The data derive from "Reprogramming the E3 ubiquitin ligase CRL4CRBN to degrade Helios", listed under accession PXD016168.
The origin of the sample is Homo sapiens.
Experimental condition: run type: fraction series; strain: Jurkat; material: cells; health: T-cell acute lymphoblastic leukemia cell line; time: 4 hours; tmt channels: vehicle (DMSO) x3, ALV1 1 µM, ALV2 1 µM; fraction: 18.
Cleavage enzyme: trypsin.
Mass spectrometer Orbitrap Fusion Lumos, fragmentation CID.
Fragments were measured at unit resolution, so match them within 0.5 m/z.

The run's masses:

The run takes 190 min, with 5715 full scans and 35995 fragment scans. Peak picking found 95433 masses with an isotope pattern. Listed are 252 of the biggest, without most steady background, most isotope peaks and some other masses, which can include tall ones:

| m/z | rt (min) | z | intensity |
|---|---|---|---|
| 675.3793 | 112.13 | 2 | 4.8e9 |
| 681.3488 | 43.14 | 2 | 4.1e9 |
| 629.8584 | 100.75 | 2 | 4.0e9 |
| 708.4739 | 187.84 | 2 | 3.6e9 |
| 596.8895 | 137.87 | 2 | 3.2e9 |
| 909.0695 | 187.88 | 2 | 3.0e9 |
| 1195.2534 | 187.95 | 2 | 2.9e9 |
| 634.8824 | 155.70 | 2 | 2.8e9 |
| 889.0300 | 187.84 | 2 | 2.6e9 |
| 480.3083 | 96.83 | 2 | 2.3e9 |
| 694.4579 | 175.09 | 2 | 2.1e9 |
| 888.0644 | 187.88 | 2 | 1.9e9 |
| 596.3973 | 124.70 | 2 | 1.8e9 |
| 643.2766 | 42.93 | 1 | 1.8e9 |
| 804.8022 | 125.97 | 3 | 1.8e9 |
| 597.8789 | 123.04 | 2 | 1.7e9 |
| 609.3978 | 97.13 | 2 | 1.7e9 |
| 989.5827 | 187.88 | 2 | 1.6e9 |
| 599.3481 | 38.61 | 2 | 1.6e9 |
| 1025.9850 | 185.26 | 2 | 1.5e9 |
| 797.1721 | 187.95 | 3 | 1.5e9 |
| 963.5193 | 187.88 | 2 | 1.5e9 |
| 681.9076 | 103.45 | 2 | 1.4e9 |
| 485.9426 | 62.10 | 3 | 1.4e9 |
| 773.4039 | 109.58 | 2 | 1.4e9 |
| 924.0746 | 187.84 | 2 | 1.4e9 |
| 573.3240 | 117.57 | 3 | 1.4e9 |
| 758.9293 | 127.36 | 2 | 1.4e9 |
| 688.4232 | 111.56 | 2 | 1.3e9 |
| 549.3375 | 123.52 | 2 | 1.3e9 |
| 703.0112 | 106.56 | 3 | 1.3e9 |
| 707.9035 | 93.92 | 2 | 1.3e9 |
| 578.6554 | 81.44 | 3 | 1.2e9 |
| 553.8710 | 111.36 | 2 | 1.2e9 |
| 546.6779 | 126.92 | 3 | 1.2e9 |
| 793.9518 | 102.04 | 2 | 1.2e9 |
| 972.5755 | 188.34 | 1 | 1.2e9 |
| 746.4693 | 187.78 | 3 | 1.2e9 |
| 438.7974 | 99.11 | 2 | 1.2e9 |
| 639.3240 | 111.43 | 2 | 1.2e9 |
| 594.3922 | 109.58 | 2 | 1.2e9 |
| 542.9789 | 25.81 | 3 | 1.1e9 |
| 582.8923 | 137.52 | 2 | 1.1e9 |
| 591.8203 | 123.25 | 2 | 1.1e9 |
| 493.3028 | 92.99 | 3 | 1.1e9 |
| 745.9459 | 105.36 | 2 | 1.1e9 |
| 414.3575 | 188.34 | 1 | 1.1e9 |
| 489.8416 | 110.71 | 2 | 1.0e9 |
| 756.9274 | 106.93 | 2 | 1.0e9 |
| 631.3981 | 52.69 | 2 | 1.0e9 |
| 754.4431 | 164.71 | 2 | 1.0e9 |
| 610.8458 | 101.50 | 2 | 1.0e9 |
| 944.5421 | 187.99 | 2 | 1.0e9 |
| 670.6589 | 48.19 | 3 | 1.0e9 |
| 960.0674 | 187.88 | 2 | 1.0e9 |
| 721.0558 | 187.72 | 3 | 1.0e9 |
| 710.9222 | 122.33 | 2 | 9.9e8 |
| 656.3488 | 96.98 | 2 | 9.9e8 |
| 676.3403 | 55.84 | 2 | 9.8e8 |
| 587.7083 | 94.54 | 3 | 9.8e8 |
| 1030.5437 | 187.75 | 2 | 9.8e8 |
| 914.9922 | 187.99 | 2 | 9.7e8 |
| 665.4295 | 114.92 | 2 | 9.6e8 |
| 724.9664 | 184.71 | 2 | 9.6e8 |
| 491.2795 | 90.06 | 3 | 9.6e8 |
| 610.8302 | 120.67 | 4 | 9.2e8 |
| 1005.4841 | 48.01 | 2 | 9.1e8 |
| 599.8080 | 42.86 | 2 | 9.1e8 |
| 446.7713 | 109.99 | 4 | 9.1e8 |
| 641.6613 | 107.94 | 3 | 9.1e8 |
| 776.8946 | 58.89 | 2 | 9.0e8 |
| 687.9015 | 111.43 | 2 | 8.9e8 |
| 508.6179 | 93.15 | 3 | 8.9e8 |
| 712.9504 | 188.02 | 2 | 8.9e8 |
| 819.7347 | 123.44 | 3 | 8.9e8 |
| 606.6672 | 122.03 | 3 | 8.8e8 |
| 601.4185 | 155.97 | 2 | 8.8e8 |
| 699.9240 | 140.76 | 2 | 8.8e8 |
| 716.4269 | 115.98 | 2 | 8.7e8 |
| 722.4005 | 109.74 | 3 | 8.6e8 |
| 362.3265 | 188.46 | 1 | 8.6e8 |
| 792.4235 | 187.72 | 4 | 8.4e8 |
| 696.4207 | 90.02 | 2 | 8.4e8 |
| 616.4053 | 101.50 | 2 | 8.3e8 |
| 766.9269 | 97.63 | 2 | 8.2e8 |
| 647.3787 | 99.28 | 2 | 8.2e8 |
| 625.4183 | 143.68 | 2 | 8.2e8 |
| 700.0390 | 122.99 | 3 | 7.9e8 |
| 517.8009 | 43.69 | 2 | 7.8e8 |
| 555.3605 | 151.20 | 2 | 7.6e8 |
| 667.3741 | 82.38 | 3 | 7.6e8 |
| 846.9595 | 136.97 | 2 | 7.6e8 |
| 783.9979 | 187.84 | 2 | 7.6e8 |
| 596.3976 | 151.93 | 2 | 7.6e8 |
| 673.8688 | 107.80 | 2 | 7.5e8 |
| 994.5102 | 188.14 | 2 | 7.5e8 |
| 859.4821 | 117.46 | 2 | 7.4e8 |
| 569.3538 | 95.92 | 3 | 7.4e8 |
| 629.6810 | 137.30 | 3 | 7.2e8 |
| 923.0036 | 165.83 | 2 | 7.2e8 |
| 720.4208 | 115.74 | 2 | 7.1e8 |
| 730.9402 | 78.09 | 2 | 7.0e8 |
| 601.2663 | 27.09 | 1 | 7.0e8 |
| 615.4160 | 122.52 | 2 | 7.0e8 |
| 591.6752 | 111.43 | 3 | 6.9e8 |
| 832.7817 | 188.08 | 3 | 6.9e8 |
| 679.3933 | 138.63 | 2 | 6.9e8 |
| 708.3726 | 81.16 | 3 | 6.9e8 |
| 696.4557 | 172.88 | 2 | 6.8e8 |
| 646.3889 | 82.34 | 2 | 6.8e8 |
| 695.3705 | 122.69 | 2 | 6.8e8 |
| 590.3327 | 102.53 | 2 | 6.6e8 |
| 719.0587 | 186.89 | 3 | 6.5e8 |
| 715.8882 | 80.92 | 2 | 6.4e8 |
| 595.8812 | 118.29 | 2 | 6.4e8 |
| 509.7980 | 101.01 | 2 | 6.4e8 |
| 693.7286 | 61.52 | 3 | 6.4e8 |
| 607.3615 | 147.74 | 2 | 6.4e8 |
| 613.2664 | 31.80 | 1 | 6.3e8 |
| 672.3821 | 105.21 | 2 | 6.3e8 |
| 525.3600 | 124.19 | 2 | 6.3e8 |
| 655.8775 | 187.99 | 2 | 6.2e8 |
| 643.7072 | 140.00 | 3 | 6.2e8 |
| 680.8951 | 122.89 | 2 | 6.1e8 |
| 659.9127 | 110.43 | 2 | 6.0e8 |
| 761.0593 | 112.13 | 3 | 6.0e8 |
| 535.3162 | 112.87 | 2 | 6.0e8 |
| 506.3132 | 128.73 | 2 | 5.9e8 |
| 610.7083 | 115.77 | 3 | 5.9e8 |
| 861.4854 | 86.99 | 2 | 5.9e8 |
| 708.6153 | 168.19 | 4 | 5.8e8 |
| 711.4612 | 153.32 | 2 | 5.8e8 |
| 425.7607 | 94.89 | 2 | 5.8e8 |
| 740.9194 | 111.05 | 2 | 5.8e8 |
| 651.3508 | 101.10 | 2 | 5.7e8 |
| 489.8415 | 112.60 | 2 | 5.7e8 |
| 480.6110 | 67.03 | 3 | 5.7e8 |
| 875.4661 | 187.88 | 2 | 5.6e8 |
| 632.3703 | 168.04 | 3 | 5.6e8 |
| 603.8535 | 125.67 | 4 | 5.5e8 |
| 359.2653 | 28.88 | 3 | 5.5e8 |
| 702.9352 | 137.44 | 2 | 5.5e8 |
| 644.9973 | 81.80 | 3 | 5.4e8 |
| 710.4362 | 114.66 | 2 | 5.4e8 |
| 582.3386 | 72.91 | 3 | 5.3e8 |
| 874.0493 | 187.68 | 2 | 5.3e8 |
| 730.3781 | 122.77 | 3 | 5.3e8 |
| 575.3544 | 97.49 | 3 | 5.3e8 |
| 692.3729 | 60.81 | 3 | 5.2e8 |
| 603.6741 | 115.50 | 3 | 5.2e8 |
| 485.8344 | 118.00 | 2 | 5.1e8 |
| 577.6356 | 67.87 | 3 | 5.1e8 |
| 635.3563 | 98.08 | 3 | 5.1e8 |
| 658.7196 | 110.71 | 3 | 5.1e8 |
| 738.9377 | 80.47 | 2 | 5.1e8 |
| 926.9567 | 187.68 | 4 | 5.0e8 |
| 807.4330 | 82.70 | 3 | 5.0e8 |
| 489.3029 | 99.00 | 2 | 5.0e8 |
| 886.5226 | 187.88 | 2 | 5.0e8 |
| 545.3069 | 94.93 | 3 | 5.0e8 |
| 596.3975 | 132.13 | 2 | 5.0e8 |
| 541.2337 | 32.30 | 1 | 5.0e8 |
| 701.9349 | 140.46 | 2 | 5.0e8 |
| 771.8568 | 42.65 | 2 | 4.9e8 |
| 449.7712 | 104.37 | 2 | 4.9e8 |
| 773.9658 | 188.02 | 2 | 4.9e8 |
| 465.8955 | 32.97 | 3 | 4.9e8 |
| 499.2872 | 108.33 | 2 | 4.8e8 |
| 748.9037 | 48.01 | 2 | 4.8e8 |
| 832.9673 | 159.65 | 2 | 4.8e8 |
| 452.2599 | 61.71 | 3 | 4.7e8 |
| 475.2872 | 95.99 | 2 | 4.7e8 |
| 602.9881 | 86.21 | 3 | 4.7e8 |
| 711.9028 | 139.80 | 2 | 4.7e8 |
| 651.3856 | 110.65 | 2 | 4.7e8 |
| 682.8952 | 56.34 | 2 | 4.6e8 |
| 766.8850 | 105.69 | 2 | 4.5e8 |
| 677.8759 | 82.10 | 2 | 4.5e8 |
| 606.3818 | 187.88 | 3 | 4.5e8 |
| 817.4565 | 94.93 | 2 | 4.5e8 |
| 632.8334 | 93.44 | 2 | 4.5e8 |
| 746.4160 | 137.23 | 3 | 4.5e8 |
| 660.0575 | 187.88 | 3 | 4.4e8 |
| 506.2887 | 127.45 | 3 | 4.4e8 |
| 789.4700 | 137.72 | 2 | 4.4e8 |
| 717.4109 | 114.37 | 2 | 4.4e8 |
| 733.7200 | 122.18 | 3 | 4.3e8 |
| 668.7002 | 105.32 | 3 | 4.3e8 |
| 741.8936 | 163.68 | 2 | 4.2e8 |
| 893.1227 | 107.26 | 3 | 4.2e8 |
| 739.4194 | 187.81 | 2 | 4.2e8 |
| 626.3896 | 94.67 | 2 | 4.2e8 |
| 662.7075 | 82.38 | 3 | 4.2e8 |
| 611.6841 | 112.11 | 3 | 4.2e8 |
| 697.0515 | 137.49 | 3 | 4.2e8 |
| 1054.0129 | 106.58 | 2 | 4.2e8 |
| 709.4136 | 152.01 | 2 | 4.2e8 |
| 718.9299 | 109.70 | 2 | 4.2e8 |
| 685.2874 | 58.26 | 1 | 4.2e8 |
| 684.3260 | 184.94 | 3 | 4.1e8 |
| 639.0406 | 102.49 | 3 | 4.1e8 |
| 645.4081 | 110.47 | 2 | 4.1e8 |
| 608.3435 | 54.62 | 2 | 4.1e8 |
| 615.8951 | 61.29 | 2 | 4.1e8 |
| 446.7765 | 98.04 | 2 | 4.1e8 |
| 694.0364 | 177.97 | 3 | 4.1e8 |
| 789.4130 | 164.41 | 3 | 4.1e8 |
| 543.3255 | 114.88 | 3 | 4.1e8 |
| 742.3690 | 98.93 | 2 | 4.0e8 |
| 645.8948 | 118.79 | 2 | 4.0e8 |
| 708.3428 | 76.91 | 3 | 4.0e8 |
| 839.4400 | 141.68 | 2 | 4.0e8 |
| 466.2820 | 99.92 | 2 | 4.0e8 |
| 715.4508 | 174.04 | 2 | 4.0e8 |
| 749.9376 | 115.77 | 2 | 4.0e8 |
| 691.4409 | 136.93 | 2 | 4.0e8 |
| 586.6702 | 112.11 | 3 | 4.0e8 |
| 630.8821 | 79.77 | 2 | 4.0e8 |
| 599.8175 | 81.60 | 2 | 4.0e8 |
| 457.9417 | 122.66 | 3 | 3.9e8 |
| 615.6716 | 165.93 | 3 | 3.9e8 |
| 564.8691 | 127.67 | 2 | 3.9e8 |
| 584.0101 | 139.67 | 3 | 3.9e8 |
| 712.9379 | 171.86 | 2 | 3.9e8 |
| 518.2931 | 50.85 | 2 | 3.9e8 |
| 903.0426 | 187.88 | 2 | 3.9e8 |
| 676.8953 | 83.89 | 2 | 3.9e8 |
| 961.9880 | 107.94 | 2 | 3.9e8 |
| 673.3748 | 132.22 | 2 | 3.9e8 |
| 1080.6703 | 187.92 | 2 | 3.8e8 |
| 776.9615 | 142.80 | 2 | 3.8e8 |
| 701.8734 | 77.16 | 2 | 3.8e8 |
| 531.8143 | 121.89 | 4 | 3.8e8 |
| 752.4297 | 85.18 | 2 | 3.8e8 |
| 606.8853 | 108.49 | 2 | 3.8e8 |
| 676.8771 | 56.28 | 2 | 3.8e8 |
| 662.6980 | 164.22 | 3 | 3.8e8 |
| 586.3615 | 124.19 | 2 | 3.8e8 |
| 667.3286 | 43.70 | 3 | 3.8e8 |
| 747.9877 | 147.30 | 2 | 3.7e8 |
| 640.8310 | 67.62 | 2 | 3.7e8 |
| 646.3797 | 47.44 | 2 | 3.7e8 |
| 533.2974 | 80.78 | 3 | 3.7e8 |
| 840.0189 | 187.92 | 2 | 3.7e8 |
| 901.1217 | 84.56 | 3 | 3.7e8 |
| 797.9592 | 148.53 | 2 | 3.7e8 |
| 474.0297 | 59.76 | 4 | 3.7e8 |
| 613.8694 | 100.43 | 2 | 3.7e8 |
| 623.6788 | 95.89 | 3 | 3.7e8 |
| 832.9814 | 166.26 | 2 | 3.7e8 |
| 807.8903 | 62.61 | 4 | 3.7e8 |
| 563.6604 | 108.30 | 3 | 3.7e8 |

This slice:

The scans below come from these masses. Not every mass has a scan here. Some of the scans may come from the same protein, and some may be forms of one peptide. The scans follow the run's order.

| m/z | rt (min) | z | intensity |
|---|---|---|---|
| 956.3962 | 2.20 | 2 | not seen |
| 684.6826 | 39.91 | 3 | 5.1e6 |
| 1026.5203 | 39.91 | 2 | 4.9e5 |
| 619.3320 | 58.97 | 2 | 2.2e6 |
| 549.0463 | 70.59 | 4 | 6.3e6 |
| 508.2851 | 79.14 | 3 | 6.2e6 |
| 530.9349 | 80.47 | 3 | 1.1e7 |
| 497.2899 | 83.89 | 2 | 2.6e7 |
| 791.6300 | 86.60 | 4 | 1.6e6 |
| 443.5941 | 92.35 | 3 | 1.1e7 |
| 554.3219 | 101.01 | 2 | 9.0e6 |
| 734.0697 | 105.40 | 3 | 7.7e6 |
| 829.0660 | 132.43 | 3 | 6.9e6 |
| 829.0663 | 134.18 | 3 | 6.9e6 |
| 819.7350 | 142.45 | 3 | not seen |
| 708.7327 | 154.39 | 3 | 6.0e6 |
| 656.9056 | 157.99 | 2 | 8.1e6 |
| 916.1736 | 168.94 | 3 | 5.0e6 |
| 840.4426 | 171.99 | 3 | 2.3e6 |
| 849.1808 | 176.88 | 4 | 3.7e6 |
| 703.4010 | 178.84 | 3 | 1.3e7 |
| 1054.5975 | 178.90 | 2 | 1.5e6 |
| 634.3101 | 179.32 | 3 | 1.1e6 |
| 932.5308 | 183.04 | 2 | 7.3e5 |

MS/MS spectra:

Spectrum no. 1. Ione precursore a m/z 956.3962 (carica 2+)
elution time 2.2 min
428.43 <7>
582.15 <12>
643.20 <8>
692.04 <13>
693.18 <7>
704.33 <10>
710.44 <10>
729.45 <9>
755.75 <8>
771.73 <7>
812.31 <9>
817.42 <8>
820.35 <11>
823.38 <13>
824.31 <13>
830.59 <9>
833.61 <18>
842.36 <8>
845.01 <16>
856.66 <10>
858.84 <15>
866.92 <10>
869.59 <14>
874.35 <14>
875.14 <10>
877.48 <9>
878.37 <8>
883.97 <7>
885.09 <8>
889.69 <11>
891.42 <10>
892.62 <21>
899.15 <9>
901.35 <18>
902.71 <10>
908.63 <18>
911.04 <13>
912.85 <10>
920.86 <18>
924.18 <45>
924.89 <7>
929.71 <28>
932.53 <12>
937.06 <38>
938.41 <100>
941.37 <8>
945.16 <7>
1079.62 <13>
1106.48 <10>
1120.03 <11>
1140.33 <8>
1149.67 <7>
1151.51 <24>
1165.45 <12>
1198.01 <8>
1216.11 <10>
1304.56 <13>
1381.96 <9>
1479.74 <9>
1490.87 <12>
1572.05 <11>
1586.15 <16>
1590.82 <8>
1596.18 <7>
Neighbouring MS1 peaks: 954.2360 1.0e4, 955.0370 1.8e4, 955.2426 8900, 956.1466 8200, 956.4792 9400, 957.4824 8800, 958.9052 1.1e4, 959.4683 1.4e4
Proposed sequence: unknown

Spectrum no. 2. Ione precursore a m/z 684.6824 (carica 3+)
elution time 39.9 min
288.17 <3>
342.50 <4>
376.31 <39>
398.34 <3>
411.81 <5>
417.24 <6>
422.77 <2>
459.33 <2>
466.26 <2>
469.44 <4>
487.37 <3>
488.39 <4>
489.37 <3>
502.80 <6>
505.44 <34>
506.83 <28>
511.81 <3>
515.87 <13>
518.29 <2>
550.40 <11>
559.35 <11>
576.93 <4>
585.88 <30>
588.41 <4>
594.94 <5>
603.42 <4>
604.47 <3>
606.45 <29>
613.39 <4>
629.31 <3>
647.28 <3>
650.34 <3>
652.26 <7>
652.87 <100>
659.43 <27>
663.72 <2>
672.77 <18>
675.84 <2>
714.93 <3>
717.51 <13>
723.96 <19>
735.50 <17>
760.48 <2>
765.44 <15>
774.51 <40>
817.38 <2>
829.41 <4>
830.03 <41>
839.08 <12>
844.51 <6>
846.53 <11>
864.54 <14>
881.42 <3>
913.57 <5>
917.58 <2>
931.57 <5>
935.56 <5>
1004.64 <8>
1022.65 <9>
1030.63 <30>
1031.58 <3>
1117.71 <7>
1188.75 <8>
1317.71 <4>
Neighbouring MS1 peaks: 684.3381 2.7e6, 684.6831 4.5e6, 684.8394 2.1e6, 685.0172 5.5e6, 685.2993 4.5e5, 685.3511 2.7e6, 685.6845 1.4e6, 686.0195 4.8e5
Proposed sequence: [TMT6plex]-PAASGAC[Carbamidomethyl]SVSAEETEK[TMT6plex] 0.99
Annotated peaks:
376.31  y_1
505.44  y_2
606.45  y_3
735.50  y_4
864.54  y_5
935.56  y_6
1022.65  y_7
398.34  b_2
469.44  b_3
613.39  b_5
844.51  b_7
931.57  b_8
466.26  b_8²⁺
1030.63  b_9
515.87  b_9²⁺
1117.71  b_10
559.35  b_10²⁺
1188.75  b_11
594.94  b_11²⁺
1317.71  b_12
659.43  b_12²⁺
723.96  b_13²⁺
774.51  b_14²⁺
839.08  b_15²⁺
487.37  y_2-H2O
488.39  y_2-NH3
588.41  y_3-H2O
717.51  y_4-H2O
846.53  y_5-H2O
917.58  y_6-H2O
1004.64  y_7-H2O
913.57  b_8-H2O
506.83  b_9-H2O²⁺
550.40  b_10-H2O²⁺
585.88  b_11-H2O²⁺
714.93  b_13-H2O²⁺
765.44  b_14-H2O²⁺
830.03  b_15-H2O²⁺
1031.58  b_9 13C

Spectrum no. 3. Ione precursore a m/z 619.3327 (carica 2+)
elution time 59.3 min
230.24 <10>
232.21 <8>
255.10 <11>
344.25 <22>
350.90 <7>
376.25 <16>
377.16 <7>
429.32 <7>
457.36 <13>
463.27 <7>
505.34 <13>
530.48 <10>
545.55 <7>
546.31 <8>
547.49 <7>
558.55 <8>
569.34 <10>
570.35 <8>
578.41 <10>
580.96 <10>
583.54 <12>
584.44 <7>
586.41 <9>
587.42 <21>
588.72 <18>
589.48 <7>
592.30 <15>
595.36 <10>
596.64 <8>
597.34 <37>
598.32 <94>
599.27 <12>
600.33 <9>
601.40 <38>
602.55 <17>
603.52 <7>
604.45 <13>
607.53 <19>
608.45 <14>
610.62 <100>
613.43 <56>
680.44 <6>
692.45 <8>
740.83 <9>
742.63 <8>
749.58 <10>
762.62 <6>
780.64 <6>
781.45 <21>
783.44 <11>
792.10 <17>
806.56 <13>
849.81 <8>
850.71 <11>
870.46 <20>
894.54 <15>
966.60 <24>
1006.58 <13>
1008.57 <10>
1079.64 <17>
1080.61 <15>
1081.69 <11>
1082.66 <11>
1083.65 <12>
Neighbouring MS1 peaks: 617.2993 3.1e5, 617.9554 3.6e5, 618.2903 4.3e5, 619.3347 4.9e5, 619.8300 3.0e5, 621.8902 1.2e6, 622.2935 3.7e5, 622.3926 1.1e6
Proposed sequence: [TMT6plex]-NITFTC[Carbamidomethyl]PR 0.98
Annotated peaks:
680.44  y_5
781.45  y_6
894.54  y_7
344.25  b_1
457.36  b_2
558.55  b_3
806.56  b_5
966.60  b_6
429.32  a_2
530.48  a_3
610.62  parent-H2O²⁺

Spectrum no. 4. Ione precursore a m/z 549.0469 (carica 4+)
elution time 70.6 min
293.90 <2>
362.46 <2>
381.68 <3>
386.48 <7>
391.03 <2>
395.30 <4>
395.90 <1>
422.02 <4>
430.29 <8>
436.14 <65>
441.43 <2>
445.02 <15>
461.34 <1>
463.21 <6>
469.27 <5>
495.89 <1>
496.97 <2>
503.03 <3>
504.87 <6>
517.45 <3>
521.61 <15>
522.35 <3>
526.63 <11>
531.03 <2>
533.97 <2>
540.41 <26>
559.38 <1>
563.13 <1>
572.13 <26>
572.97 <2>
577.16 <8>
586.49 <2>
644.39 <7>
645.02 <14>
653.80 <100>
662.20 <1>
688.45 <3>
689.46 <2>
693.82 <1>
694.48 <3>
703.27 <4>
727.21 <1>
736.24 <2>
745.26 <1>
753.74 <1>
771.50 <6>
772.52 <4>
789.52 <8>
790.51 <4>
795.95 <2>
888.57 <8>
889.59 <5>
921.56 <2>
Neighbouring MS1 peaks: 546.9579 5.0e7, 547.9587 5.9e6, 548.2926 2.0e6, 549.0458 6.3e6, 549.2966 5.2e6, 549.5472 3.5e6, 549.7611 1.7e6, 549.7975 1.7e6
Proposed sequence: [TMT6plex]-VTEETVYTC[Carbamidomethyl]TGHPLK[TMT6plex] 0.99
Annotated peaks:
362.46  y_4²⁺
521.61  y_7²⁺
572.13  y_8²⁺
653.80  y_9²⁺
436.14  y_9³⁺
430.29  b_2
688.45  b_4
789.52  b_5
888.57  b_6
445.02  b_6²⁺
526.63  b_7²⁺
771.50  b_5-H2O
689.46  b_4 13C
772.52  b_5-H2O 13C
790.51  b_5 13C
889.59  b_6 13C

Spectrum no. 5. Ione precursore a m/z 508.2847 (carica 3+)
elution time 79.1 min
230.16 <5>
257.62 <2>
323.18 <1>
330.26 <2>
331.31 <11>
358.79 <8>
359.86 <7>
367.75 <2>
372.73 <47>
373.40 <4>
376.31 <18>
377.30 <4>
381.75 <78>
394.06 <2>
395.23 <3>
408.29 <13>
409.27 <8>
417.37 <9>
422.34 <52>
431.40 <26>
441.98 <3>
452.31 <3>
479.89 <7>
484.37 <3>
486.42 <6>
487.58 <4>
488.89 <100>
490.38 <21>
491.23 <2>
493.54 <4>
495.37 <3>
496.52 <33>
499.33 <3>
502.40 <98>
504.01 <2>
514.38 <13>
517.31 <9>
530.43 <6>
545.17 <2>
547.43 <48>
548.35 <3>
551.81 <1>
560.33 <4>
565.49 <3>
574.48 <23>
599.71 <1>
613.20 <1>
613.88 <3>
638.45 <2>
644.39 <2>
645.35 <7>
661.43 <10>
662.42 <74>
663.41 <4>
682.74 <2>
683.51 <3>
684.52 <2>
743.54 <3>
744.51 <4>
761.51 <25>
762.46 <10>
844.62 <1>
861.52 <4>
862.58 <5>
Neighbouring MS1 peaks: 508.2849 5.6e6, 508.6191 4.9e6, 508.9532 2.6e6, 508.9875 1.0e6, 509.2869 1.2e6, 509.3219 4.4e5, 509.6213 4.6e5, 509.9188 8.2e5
Proposed sequence: [TMT6plex]-FHFTVDGNK[TMT6plex] 0.99
Annotated peaks:
376.31  y_1
490.38  y_2
547.43  y_3
662.42  y_4
761.51  y_5
862.58  y_6
514.38  b_2
661.43  b_3
331.31  b_3²⁺
861.52  b_5
431.40  b_5²⁺
488.89  b_6²⁺
517.31  b_7²⁺
574.48  b_8²⁺
422.34  b_5-H2O²⁺
486.42  a_2
502.40  parent-H2O³⁺
491.23  y_2 13C
548.35  y_3 13C
663.41  y_4 13C

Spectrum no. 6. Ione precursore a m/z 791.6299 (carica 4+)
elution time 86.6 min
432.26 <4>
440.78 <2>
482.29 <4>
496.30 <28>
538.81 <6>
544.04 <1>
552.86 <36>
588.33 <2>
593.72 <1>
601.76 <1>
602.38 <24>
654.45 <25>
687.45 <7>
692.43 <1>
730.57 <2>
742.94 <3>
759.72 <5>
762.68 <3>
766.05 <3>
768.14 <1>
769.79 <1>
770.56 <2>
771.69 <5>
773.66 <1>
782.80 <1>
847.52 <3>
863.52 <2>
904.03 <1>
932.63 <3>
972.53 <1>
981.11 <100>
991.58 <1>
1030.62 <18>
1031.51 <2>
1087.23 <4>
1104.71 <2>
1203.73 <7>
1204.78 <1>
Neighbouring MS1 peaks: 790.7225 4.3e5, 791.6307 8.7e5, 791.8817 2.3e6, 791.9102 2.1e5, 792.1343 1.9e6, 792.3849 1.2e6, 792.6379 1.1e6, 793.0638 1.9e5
Proposed sequence: [TMT6plex]-HVN[Ammonia-loss]GQDQIVPGLYAC[Carbamidomethyl]GEAAC[Carbamidomethyl]ASVHGANR 0.30 / [TMT6plex]-HVNGQ[Ammonia-loss]DQIVPGLYAC[Carbamidomethyl]GEAAC[Carbamidomethyl]ASVHGANR 0.05
These differ only in where the modification sits.
Annotated peaks (top candidate):
766.05  y_15²⁺
847.52  y_16²⁺
932.63  y_18²⁺
981.11  y_19²⁺
654.45  y_19³⁺
1030.62  y_20²⁺
687.45  y_20³⁺
1087.23  y_21²⁺
432.26  b_6²⁺
496.30  b_7²⁺
1104.71  b_8
552.86  b_8²⁺
1203.73  b_9
602.38  b_4-H2O or b_9²⁺
1204.78  b_9 13C

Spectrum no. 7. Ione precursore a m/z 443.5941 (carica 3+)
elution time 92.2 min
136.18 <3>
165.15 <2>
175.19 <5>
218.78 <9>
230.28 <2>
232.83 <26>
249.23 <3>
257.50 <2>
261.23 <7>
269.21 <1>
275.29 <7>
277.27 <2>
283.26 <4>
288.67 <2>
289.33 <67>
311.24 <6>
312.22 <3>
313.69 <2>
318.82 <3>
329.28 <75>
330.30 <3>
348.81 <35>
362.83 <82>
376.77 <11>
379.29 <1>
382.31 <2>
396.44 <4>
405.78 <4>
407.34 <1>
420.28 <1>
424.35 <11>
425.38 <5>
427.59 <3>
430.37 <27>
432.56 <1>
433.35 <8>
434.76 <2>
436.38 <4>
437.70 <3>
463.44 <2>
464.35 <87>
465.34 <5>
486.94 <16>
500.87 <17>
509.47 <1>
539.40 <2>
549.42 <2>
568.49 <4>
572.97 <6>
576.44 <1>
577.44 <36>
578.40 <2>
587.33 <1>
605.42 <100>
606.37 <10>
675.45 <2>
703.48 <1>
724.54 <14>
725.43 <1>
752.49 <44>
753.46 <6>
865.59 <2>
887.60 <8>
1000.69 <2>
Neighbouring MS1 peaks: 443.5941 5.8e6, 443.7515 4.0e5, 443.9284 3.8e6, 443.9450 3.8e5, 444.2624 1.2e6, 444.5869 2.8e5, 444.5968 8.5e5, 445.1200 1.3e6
Proposed sequence: [TMT6plex]-PHLFYIPGR 0.99
Annotated peaks:
175.19  y_1
329.28  y_3
165.15  y_3²⁺
605.42  y_5
752.49  y_6
376.77  y_6²⁺
865.59  y_7
433.35  y_7²⁺
464.35  b_2
232.83  b_2²⁺
577.44  b_3
289.33  b_3²⁺
724.54  b_4
362.83  b_4²⁺
887.60  b_5
1000.69  b_6
500.87  b_6²⁺
311.24  y_3-H2O
436.38  a_2
424.35  y_7-H2O²⁺ or y_4-H2O
437.70  parent-H2O³⁺
136.18  imm Y
465.34  b_2 13C
578.40  b_3 13C
606.37  y_5 13C
725.43  b_4 13C
753.46  y_6 13C

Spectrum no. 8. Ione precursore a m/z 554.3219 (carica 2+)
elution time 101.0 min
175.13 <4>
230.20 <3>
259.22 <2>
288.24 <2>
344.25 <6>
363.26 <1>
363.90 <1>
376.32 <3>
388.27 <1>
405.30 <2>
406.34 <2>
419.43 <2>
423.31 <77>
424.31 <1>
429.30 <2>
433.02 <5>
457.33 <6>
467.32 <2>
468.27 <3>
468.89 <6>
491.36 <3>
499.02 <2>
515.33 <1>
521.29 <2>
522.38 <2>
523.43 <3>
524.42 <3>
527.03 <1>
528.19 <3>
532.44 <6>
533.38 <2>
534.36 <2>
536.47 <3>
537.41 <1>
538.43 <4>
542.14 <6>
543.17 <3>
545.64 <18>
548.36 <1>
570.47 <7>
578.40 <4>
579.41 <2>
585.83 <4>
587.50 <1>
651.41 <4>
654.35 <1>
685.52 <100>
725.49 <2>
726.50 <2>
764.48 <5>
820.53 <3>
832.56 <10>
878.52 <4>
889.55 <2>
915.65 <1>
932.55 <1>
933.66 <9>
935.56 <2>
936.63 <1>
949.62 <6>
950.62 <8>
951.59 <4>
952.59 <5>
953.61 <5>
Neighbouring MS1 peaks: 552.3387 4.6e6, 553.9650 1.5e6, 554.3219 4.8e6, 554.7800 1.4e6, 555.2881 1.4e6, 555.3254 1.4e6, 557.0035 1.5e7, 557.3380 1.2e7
Proposed sequence: [TMT6plex]-NLLDFTR 0.99
Annotated peaks:
175.13  y_1
423.31  y_3
538.43  y_4
651.41  y_5
764.48  y_6
344.25  b_1
457.33  b_2
570.47  b_3
685.52  b_4
832.56  b_5
933.66  b_6
259.22  y_2-NH3
406.34  y_3-NH3
521.29  y_4-NH3
545.64  parent-H2O²⁺
424.31  y_3 13C

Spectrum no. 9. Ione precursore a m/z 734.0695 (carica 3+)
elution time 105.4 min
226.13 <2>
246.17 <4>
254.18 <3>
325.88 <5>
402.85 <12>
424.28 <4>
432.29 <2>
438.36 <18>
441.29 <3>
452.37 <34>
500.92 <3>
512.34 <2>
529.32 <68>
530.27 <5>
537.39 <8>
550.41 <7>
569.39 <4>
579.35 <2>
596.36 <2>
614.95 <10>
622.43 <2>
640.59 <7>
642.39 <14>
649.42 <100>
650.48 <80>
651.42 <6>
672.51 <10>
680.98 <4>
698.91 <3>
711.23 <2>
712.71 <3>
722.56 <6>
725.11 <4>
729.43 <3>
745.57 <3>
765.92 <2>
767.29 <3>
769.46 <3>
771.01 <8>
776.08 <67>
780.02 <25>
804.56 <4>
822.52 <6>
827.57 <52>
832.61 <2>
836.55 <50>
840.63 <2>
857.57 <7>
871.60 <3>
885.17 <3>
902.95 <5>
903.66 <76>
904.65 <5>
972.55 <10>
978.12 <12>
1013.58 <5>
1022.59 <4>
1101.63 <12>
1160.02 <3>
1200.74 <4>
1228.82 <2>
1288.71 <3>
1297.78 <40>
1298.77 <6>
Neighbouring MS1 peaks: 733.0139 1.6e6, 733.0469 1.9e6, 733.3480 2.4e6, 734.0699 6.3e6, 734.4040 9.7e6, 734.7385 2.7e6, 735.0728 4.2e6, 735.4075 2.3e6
Proposed sequence: [TMT6plex]-GHLLPGVPVEDQSLPGEAR 0.99
Annotated peaks:
246.17  y_2
432.29  y_4
529.32  y_5
642.39  y_6
729.43  y_7
857.57  y_8
972.55  y_9
1101.63  y_10
1200.74  y_11
1297.78  y_12
649.42  y_12²⁺
698.91  y_13²⁺
776.08  y_15²⁺
424.28  b_2
537.39  b_3
325.88  b_4²⁺
804.56  b_6
402.85  b_6²⁺
903.66  b_7
452.37  b_7²⁺
500.92  b_8²⁺
550.41  b_9²⁺
1228.82  b_10
614.95  b_10²⁺
672.51  b_11²⁺
780.02  b_13²⁺
836.55  b_14²⁺
885.17  b_15²⁺
978.12  b_17²⁺
1013.58  b_18²⁺
771.01  b_13-H2O²⁺
827.57  b_14-H2O²⁺
530.27  y_5 13C
1298.77  y_12 13C

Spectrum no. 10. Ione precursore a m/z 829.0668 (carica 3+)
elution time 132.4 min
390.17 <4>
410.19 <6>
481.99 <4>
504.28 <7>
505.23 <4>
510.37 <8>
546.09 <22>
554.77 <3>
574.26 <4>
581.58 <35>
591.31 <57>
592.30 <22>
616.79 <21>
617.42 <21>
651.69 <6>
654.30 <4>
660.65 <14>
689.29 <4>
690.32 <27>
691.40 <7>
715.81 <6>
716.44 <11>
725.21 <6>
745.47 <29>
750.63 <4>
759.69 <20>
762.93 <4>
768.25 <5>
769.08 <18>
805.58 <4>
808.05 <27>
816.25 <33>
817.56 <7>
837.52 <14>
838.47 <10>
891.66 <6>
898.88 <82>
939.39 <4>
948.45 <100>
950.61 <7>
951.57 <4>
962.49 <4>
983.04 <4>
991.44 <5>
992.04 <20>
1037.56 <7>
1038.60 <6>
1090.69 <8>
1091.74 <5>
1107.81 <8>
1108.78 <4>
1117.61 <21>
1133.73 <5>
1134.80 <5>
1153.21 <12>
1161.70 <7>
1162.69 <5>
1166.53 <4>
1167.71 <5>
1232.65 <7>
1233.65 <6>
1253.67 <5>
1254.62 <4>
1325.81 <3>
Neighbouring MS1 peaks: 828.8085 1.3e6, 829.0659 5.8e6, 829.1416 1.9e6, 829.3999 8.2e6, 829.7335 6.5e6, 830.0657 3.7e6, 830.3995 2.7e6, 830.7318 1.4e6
Proposed sequence: [TMT6plex]-YTPS[Formyl]GQAGAAASESLFVSNHAY 0.45 / [TMT6plex]-YT[Formyl]PSGQAGAAASESLFVSNHAY 0.40
These differ only in where the modification sits.
Annotated peaks (top candidate):
390.17  y_3
504.28  y_4
591.31  y_5
690.32  y_6
837.52  y_7
950.61  y_8
1037.56  y_9
1166.53  y_10
1253.67  y_11
891.66  b_6
962.49  b_7
1090.69  b_9
546.09  b_9²⁺
1161.70  b_10
581.58  b_10²⁺
1232.65  b_11
616.79  b_11²⁺
660.65  b_12²⁺
898.88  b_16²⁺
745.47  b_5-H2O
759.69  b_14-H2O²⁺
816.25  b_15-H2O²⁺
592.30  y_5 13C
691.40  y_6 13C
838.47  y_7 13C
951.57  y_8 13C
1038.60  y_9 13C
1091.74  b_9 13C
1162.69  b_10 13C
1233.65  b_11 13C
1254.62  y_11 13C

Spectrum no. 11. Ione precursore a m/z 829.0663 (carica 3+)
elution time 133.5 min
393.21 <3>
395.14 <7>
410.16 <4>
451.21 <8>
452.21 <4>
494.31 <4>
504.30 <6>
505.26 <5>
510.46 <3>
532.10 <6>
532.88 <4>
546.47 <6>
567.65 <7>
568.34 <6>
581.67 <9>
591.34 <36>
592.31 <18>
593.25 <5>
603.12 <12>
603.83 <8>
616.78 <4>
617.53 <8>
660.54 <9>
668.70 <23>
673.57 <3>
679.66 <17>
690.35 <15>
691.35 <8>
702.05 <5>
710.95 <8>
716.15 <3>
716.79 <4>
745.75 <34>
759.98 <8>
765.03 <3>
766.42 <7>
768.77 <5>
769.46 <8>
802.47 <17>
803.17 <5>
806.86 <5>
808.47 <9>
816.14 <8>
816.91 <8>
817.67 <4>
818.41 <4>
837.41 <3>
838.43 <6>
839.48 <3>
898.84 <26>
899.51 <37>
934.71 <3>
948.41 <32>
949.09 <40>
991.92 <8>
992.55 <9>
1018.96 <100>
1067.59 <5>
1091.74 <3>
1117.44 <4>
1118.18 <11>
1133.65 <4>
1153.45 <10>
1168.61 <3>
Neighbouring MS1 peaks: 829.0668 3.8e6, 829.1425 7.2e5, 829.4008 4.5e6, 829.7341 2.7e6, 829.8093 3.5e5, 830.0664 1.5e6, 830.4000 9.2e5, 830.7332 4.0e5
Proposed sequence: [TMT6plex]-YTPSGQAGAAASES[Formyl]LFVSNHAY 0.25 / [TMT6plex]-YTPSGQAGAAAS[Formyl]ESLFVSNHAY 0.10
These differ only in where the modification sits.
Annotated peaks (top candidate):
504.30  y_4
690.35  y_6
837.41  y_7
393.21  b_1
494.31  b_2
934.71  b_7
1133.65  b_10
603.12  b_11²⁺
710.95  b_13²⁺
898.84  b_16²⁺
991.92  b_18²⁺
660.54  b_4-H2O
816.14  b_15-H2O²⁺
591.34  y_5 or b_3
948.41  b_17²⁺ or y_19²⁺
691.35  y_6 13C

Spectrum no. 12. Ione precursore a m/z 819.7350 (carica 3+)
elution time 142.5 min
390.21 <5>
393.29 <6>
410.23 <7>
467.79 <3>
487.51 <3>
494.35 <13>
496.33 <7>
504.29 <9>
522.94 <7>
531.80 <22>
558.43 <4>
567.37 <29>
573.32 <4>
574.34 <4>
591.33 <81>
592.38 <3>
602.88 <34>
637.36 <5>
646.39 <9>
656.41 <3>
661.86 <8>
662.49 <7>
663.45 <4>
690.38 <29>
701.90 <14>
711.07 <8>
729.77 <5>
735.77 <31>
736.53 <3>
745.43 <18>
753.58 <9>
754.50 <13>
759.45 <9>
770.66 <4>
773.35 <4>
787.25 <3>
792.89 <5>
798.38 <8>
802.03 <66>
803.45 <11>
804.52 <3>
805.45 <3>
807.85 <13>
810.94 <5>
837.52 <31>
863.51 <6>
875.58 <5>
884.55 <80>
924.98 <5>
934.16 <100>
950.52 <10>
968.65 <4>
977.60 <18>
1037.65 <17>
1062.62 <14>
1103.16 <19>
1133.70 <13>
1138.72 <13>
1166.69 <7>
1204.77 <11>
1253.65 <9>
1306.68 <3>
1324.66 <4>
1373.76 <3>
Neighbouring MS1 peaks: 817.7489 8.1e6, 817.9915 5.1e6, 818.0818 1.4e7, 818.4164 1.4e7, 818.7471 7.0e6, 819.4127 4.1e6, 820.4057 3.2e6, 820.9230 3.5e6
Proposed sequence: [TMT6plex]-YTPSGQAGAAASESLFVSNHAY 0.99
Annotated peaks:
390.21  y_3
504.29  y_4
591.33  y_5
690.38  y_6
837.52  y_7
950.52  y_8
1037.65  y_9
1166.69  y_10
1253.65  y_11
1324.66  y_12
393.29  b_1
494.35  b_2
863.51  b_6
1062.62  b_9
531.80  b_9²⁺
1133.70  b_10
567.37  b_10²⁺
1204.77  b_11
602.88  b_11²⁺
646.39  b_12²⁺
711.07  b_13²⁺
754.50  b_14²⁺
810.94  b_15²⁺
884.55  b_16²⁺
977.60  b_18²⁺
1103.16  b_20²⁺
1138.72  b_21²⁺
1306.68  y_12-H2O
753.58  y_15-H2O²⁺
637.36  b_12-H2O²⁺
701.90  b_13-H2O²⁺
745.43  b_14-H2O²⁺
802.03  b_15-H2O²⁺
875.58  b_16-H2O²⁺
968.65  b_18-H2O²⁺
934.16  y_19²⁺ or b_17²⁺
592.38  y_5 13C

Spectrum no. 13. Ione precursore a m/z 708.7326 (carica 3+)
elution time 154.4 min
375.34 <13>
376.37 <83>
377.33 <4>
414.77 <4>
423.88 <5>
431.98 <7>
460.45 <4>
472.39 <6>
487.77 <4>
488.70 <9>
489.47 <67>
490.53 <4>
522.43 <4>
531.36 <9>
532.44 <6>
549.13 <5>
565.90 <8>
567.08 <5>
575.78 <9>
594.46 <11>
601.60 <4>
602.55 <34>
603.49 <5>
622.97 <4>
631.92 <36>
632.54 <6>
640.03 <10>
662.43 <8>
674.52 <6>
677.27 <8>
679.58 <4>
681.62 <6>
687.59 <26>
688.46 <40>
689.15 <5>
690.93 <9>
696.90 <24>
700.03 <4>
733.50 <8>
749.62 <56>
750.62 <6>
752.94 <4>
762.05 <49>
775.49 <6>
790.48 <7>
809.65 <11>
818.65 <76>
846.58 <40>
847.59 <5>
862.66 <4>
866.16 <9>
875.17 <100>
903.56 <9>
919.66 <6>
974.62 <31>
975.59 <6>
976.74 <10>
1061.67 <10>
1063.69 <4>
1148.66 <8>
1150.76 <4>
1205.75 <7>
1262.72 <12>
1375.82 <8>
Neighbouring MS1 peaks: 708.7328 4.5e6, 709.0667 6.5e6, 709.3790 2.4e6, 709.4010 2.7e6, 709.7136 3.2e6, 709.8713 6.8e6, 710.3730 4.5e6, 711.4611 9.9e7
Proposed sequence: [TMT6plex]-EIC[Carbamidomethyl]TIQSSGGIM[Oxidation]LLK[TMT6plex] 0.99
Annotated peaks:
376.37  y_1
489.47  y_2
602.55  y_3
749.62  y_4
375.34  y_4²⁺
862.66  y_5
431.98  y_5²⁺
919.66  y_6
460.45  y_6²⁺
976.74  y_7
488.70  y_7²⁺
1063.69  y_8
1150.76  y_9
575.78  y_9²⁺
640.03  y_10²⁺
696.90  y_11²⁺
733.50  b_4
846.58  b_5
974.62  b_6
1061.67  b_7
531.36  b_7²⁺
1148.66  b_8
1205.75  b_9
1262.72  b_10
631.92  b_10²⁺
1375.82  b_11
688.46  b_11²⁺
762.05  b_12²⁺
818.65  b_13²⁺
875.17  b_14²⁺
687.59  y_11-H2O²⁺
522.43  b_7-H2O²⁺
565.90  b_8-H2O²⁺
594.46  b_9-H2O²⁺
622.97  b_10-H2O²⁺
679.58  b_11-H2O²⁺
752.94  b_12-H2O²⁺
809.65  b_13-H2O²⁺
866.16  b_14-H2O²⁺
377.33  y_1 13C
490.53  y_2 13C
750.62  y_4 13C
847.59  b_5 13C
975.59  b_6 13C

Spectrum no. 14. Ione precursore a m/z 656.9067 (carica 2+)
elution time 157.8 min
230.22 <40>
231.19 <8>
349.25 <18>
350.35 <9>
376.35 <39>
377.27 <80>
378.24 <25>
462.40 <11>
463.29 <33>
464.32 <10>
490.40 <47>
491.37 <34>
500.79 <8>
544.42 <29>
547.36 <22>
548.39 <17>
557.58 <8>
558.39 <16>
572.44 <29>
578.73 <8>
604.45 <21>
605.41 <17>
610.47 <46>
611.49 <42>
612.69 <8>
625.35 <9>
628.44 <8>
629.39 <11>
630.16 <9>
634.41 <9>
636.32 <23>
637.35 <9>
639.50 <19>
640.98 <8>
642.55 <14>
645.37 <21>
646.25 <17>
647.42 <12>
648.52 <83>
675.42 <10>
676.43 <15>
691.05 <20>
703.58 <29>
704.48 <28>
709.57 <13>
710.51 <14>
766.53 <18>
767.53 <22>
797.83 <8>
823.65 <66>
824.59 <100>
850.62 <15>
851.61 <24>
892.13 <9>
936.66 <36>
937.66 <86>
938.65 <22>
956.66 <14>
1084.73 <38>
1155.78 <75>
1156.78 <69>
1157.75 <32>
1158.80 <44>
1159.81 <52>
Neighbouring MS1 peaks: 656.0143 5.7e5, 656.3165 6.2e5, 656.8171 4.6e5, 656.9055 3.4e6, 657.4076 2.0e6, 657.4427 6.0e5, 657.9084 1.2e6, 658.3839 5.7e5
Proposed sequence: [TMT6plex]-FLGGVFSK[TMT6plex] 0.99
Annotated peaks:
376.35  y_1
463.29  y_2
610.47  y_3
709.57  y_4
766.53  y_5
823.65  y_6
936.66  y_7
377.27  b_1
490.40  b_2
547.36  b_3
604.45  b_4
703.58  b_5
850.62  b_6
937.66  b_7
349.25  a_1
462.40  a_2
378.24  b_1 13C
464.32  y_2 13C
938.65  b_7 13C

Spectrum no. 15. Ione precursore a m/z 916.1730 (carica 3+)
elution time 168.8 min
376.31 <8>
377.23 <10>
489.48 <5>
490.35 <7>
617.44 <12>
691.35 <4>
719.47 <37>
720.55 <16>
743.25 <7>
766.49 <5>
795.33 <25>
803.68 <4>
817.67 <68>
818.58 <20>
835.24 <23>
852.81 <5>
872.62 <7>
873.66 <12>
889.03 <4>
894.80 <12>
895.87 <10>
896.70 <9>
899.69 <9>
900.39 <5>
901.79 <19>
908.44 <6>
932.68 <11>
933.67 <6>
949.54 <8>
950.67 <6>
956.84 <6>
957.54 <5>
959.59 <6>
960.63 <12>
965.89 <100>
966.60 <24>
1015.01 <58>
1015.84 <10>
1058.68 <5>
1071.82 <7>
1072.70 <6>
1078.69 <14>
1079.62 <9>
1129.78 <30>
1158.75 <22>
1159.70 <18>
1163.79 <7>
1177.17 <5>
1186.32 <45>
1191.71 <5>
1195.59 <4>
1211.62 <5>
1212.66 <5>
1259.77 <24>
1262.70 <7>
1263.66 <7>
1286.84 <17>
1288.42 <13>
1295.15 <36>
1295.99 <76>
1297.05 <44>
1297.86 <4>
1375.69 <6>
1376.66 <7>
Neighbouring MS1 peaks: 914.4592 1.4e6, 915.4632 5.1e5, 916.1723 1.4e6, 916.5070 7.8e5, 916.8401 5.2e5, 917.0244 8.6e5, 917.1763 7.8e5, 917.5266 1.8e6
Proposed sequence: [TMT6plex]-FLNDTEELAVARPEDTVGALK[TMT6plex] 0.99
Annotated peaks:
376.31  y_1
489.48  y_2
617.44  y_4
817.67  y_6
932.68  y_7
1158.75  y_9
743.25  y_12²⁺
835.24  y_14²⁺
1015.01  y_17²⁺
377.23  b_1
490.35  b_2
719.47  b_4
949.54  b_6
1078.69  b_7
1191.71  b_8
1262.70  b_9
795.33  b_12²⁺
965.89  b_15²⁺
720.55  b_4 13C
818.58  y_6 13C
933.67  y_7 13C
1079.62  b_7 13C
1159.70  y_9 13C
1263.66  b_9 13C

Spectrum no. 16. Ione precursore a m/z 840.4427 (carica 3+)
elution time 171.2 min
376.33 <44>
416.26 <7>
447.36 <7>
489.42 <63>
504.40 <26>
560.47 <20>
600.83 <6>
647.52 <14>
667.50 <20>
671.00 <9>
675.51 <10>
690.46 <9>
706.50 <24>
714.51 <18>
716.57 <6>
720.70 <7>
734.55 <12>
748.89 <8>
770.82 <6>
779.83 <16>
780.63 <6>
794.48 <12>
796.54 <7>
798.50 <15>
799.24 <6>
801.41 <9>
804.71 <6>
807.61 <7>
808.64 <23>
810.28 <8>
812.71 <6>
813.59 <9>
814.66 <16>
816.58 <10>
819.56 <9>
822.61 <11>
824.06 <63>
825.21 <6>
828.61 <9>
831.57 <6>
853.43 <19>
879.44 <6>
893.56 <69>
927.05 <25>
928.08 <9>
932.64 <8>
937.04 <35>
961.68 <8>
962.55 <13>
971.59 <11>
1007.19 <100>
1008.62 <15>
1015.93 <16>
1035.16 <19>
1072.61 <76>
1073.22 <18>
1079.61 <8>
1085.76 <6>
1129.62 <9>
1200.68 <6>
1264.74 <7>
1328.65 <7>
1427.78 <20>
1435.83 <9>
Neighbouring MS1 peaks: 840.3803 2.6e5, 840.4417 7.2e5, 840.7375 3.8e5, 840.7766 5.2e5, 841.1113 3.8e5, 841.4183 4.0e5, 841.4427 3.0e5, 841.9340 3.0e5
Proposed sequence: [TMT6plex]-TYEYDDIAQVC[Carbamidomethyl]VVSSAIK[TMT6plex] 0.99
Annotated peaks:
376.33  y_1
489.42  y_2
560.47  y_3
647.52  y_4
734.55  y_5
932.64  y_7
810.28  y_13²⁺
1129.62  b_7
1200.68  b_8
600.83  b_8²⁺
1328.65  b_9
1427.78  b_10
714.51  b_10²⁺
794.48  b_11²⁺
893.56  b_13²⁺
937.04  b_14²⁺
1015.93  b_16²⁺
1072.61  b_17²⁺
716.57  y_5-H2O
816.58  y_6-NH3
971.59  b_15-H2O²⁺
1007.19  b_16-H2O²⁺

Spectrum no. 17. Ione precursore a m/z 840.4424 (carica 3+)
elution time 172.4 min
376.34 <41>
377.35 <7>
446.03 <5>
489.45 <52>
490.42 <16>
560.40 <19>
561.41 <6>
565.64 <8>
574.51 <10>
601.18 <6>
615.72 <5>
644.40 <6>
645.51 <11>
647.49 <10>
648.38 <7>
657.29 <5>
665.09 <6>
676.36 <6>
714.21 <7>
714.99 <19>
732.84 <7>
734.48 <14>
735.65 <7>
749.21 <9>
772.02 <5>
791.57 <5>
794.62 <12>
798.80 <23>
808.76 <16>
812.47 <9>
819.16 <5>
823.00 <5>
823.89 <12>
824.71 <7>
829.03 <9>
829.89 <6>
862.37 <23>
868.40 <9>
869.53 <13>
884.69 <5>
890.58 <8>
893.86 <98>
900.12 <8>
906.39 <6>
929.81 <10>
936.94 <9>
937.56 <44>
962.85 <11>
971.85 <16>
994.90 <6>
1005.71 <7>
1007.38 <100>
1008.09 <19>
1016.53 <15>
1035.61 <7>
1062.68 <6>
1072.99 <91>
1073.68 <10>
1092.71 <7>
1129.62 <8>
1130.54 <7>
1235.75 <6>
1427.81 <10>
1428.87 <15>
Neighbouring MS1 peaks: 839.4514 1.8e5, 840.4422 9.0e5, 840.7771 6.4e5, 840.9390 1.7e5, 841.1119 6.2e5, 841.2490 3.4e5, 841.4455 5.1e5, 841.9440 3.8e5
Same precursor as scan 16. The peaks in common include that scan's b_13²⁺, b_14²⁺, b_17²⁺, y_1, y_2, y_3, y_4 and y_5.
Proposed sequence: [TMT6plex]-TYEYDDIAQVC[Carbamidomethyl]VVSSAIK[TMT6plex] 0.90
Annotated peaks:
376.34  y_1
489.45  y_2
560.40  y_3
647.49  y_4
734.48  y_5
1092.71  y_8
1016.53  b_6
1129.62  b_7
665.09  b_9²⁺
1427.81  b_10
794.62  b_11²⁺
893.86  b_13²⁺
936.94  b_14²⁺
1072.99  b_17²⁺
884.69  b_13-H2O²⁺
1007.38  b_16-H2O²⁺
377.35  y_1 13C
490.42  y_2 13C
561.41  y_3 13C
735.65  y_5 13C

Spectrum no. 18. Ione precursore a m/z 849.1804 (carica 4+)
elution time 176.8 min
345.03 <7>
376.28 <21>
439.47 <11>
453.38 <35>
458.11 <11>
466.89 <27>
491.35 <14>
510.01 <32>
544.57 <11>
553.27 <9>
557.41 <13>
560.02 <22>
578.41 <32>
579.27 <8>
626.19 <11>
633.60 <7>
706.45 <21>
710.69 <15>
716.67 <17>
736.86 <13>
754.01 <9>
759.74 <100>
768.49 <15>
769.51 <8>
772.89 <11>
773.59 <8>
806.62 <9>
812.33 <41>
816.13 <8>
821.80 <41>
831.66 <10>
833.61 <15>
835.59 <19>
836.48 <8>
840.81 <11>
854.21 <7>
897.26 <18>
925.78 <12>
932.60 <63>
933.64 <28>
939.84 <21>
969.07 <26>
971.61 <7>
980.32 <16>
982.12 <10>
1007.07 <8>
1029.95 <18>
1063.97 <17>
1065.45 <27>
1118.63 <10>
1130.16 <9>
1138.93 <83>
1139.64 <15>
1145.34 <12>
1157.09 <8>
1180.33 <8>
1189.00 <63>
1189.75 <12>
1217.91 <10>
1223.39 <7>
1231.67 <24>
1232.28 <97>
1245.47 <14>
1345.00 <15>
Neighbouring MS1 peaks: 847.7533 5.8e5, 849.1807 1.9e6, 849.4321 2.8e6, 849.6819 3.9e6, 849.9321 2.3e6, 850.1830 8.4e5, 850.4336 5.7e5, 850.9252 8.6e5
Proposed sequence: [TMT6plex]-DLVPNHLSYYLYNHVAM[Oxidation]WPEQSDK[TMT6plex] 0.99
Annotated peaks:
376.28  y_1
491.35  y_2
578.41  y_3
706.45  y_4
835.59  y_5
932.60  y_6
466.89  y_6²⁺
1118.63  y_7
560.02  y_7²⁺
633.60  y_8²⁺
925.78  y_13²⁺
982.12  y_14²⁺
1145.34  y_16²⁺
1189.00  y_17²⁺
1245.47  y_18²⁺
557.41  b_3
768.49  b_5
453.38  b_6²⁺
510.01  b_7²⁺
716.67  b_10²⁺
772.89  b_11²⁺
980.32  b_14²⁺
1065.45  b_16²⁺
710.69  b_16³⁺
1138.93  b_17²⁺
759.74  b_17³⁺
1231.67  b_18²⁺
821.80  b_18³⁺
1345.00  b_20²⁺
579.27  y_3 13C
769.51  b_5 13C
836.48  y_5 13C
933.64  y_6 13C

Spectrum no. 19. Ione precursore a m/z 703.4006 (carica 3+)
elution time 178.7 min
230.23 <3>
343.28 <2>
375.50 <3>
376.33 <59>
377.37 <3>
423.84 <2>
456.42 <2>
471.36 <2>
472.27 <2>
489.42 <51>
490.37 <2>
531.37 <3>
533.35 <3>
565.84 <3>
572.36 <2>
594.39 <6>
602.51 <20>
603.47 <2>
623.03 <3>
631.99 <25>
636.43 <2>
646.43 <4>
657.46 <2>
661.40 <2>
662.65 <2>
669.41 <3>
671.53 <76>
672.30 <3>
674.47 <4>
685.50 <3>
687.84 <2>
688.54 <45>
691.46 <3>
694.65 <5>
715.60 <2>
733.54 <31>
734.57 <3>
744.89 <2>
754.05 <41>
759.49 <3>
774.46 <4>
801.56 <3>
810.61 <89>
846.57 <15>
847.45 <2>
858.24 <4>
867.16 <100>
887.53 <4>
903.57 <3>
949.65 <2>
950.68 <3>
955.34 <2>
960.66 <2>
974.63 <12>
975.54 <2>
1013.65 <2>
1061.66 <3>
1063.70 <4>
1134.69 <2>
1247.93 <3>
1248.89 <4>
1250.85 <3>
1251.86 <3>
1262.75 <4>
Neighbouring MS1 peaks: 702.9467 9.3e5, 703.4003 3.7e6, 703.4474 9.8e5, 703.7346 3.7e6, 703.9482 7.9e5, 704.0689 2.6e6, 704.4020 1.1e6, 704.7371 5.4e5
Against scan 13, the neutral mass is about 16.00 Da lighter. Recurring here: scan 13's b_6, b_7, b_7²⁺, y_1, y_2 and y_3. Shifted by that mass, divided by the ion's charge: that scan's b_12²⁺ to 754.05, b_13²⁺ to 810.61, b_14²⁺ to 867.16, y_4 to 733.54, y_6 to 903.57.
Proposed sequence: [TMT6plex]-EIC[Carbamidomethyl]TIQSSGGIMLLK[TMT6plex] 0.99
Annotated peaks:
376.33  y_1
489.42  y_2
602.51  y_3
733.54  y_4
903.57  y_6
960.66  y_7
1134.69  y_9
974.63  b_6
1061.66  b_7
531.37  b_7²⁺
754.05  b_12²⁺
810.61  b_13²⁺
867.16  b_14²⁺
471.36  y_2-H2O
631.99  y_10²⁺ or b_10²⁺
688.54  y_11²⁺ or b_11²⁺
846.57  y_5 or b_5
377.37  y_1 13C
490.37  y_2 13C
734.57  y_4 13C
975.54  b_6 13C

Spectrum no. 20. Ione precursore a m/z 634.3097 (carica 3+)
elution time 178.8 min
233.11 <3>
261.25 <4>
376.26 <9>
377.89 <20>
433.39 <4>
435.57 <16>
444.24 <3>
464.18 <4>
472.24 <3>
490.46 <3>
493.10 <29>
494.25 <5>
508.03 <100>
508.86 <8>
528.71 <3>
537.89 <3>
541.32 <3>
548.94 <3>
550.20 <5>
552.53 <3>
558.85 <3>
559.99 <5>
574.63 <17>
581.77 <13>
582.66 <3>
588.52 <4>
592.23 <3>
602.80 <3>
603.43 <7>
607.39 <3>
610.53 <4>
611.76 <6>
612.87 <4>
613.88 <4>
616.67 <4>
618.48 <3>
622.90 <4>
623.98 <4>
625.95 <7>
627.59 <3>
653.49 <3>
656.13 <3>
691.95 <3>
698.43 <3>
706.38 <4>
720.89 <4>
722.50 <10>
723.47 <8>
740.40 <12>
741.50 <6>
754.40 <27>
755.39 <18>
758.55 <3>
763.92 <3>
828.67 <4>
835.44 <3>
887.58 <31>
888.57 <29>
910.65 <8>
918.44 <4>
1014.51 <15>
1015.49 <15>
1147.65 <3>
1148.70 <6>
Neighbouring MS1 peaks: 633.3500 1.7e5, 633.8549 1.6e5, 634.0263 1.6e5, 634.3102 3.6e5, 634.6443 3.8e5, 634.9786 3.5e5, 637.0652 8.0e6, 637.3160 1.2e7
Proposed sequence: [TMT6plex]-YFVTFPYPYM[Oxidation]N[Deamidated]GR 0.50
Annotated peaks:
754.40  y_6
377.89  y_6²⁺
1014.51  y_8
508.03  y_8²⁺
740.40  b_4
887.58  b_5
493.10  b_6²⁺
1147.65  b_7
574.63  b_7²⁺
835.44  b_11²⁺
722.50  b_4-H2O
741.50  b_4 13C

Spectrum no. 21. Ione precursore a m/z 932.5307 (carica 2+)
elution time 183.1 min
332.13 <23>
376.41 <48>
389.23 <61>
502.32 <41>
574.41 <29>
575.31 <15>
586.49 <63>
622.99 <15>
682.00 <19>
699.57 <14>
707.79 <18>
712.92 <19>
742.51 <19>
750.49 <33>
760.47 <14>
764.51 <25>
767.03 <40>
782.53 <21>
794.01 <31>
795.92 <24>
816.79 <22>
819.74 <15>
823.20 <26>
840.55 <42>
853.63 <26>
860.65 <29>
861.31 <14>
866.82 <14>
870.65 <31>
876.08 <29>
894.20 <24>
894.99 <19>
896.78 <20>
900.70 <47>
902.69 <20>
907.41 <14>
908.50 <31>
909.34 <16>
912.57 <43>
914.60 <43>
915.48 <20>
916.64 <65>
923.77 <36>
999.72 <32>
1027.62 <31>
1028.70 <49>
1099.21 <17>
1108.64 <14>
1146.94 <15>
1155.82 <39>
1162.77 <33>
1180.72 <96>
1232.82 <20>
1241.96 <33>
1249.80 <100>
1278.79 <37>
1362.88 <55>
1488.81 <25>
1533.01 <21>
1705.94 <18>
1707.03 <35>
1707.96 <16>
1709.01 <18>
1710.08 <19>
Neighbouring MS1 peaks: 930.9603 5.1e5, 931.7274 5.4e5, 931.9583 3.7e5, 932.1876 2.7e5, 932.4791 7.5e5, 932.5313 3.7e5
Proposed sequence: [Acetyl]-AAFGLLSYEQRPLK[TMT6plex] 0.99
Annotated peaks:
376.41  y_1
586.49  y_3
742.51  y_4
870.65  y_5
999.72  y_6
1162.77  y_7
1249.80  y_8
1362.88  y_9
682.00  y_9²⁺
1533.01  y_11
767.03  y_11²⁺
840.55  y_12²⁺
876.08  y_13²⁺
332.13  b_3
389.23  b_4
502.32  b_5
1278.79  b_11
1488.81  b_13
853.63  y_5-NH3
1232.82  y_8-NH3
923.77  parent-H2O²⁺

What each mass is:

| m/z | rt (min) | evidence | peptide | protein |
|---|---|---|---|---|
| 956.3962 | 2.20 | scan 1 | not assigned | - |
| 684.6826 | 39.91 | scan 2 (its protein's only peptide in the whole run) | [TMT6plex]-PAASGAC[Carbamidomethyl]SVSAEETEK[TMT6plex] | ADAT2 (rests on one peptide) |
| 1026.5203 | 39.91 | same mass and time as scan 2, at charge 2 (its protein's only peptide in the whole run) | [TMT6plex]-PAASGAC[Carbamidomethyl]SVSAEETEK[TMT6plex] | ADAT2 (rests on one peptide) |
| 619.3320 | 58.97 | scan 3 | [TMT6plex]-NITFTC[Carbamidomethyl]PR | MAP4 |
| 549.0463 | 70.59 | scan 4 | [TMT6plex]-VTEETVYTC[Carbamidomethyl]TGHPLK[TMT6plex] | RFC5 |
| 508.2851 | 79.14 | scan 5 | [TMT6plex]-FHFTVDGNK[TMT6plex] | SDHA |
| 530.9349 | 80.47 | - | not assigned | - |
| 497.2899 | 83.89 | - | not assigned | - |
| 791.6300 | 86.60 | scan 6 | [TMT6plex]-HVN[Ammonia-loss]GQDQIVPGLYAC[Carbamidomethyl]GEAAC[Carbamidomethyl]ASVHGANR (only a guess) | SDHA, if the peptide is right |
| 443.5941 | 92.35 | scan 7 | [TMT6plex]-PHLFYIPGR | PNN |
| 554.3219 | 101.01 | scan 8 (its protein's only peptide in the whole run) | [TMT6plex]-NLLDFTR | CFAP20 (rests on one peptide) |
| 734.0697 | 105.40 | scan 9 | [TMT6plex]-GHLLPGVPVEDQSLPGEAR | MAP4 |
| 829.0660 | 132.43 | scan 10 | [TMT6plex]-YTPS[Formyl]GQAGAAASESLFVSNHAY (site uncertain) | ALDOA |
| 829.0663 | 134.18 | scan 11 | [TMT6plex]-YTPSGQAGAAASES[Formyl]LFVSNHAY (only a guess) | ALDOA, if the peptide is right |
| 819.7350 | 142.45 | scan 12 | [TMT6plex]-YTPSGQAGAAASESLFVSNHAY | ALDOA |
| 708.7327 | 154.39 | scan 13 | [TMT6plex]-EIC[Carbamidomethyl]TIQSSGGIM[Oxidation]LLK[TMT6plex] | EXOSC9 |
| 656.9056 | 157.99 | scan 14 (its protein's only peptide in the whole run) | [TMT6plex]-FLGGVFSK[TMT6plex] | PRDM10 (rests on one peptide) |
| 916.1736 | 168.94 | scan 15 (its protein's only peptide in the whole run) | [TMT6plex]-FLNDTEELAVARPEDTVGALK[TMT6plex] | TMUB2 (rests on one peptide) |
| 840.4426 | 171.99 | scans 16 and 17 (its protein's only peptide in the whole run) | [TMT6plex]-TYEYDDIAQVC[Carbamidomethyl]VVSSAIK[TMT6plex] | TRAPPC13 (rests on one peptide) |
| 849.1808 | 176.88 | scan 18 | [TMT6plex]-DLVPNHLSYYLYNHVAM[Oxidation]WPEQSDK[TMT6plex] | LARS1 |
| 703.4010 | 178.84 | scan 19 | [TMT6plex]-EIC[Carbamidomethyl]TIQSSGGIMLLK[TMT6plex] | EXOSC9 |
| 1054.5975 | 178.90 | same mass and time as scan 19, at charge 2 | [TMT6plex]-EIC[Carbamidomethyl]TIQSSGGIMLLK[TMT6plex] | EXOSC9 |
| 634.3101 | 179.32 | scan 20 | [TMT6plex]-YFVTFPYPYM[Oxidation]N[Deamidated]GR (uncertain) | LARS1, if the peptide is right |
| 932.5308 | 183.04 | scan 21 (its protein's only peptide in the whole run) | [Acetyl]-AAFGLLSYEQRPLK[TMT6plex] | MED12L (rests on one peptide) |

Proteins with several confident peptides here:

- Scans 3 and 9: 2 peptides of Isoform 4 of Microtubule-associated protein 4 (MAP4, P27816-4). These scans cover residues 20-27 and 180-198 of its 872 residues.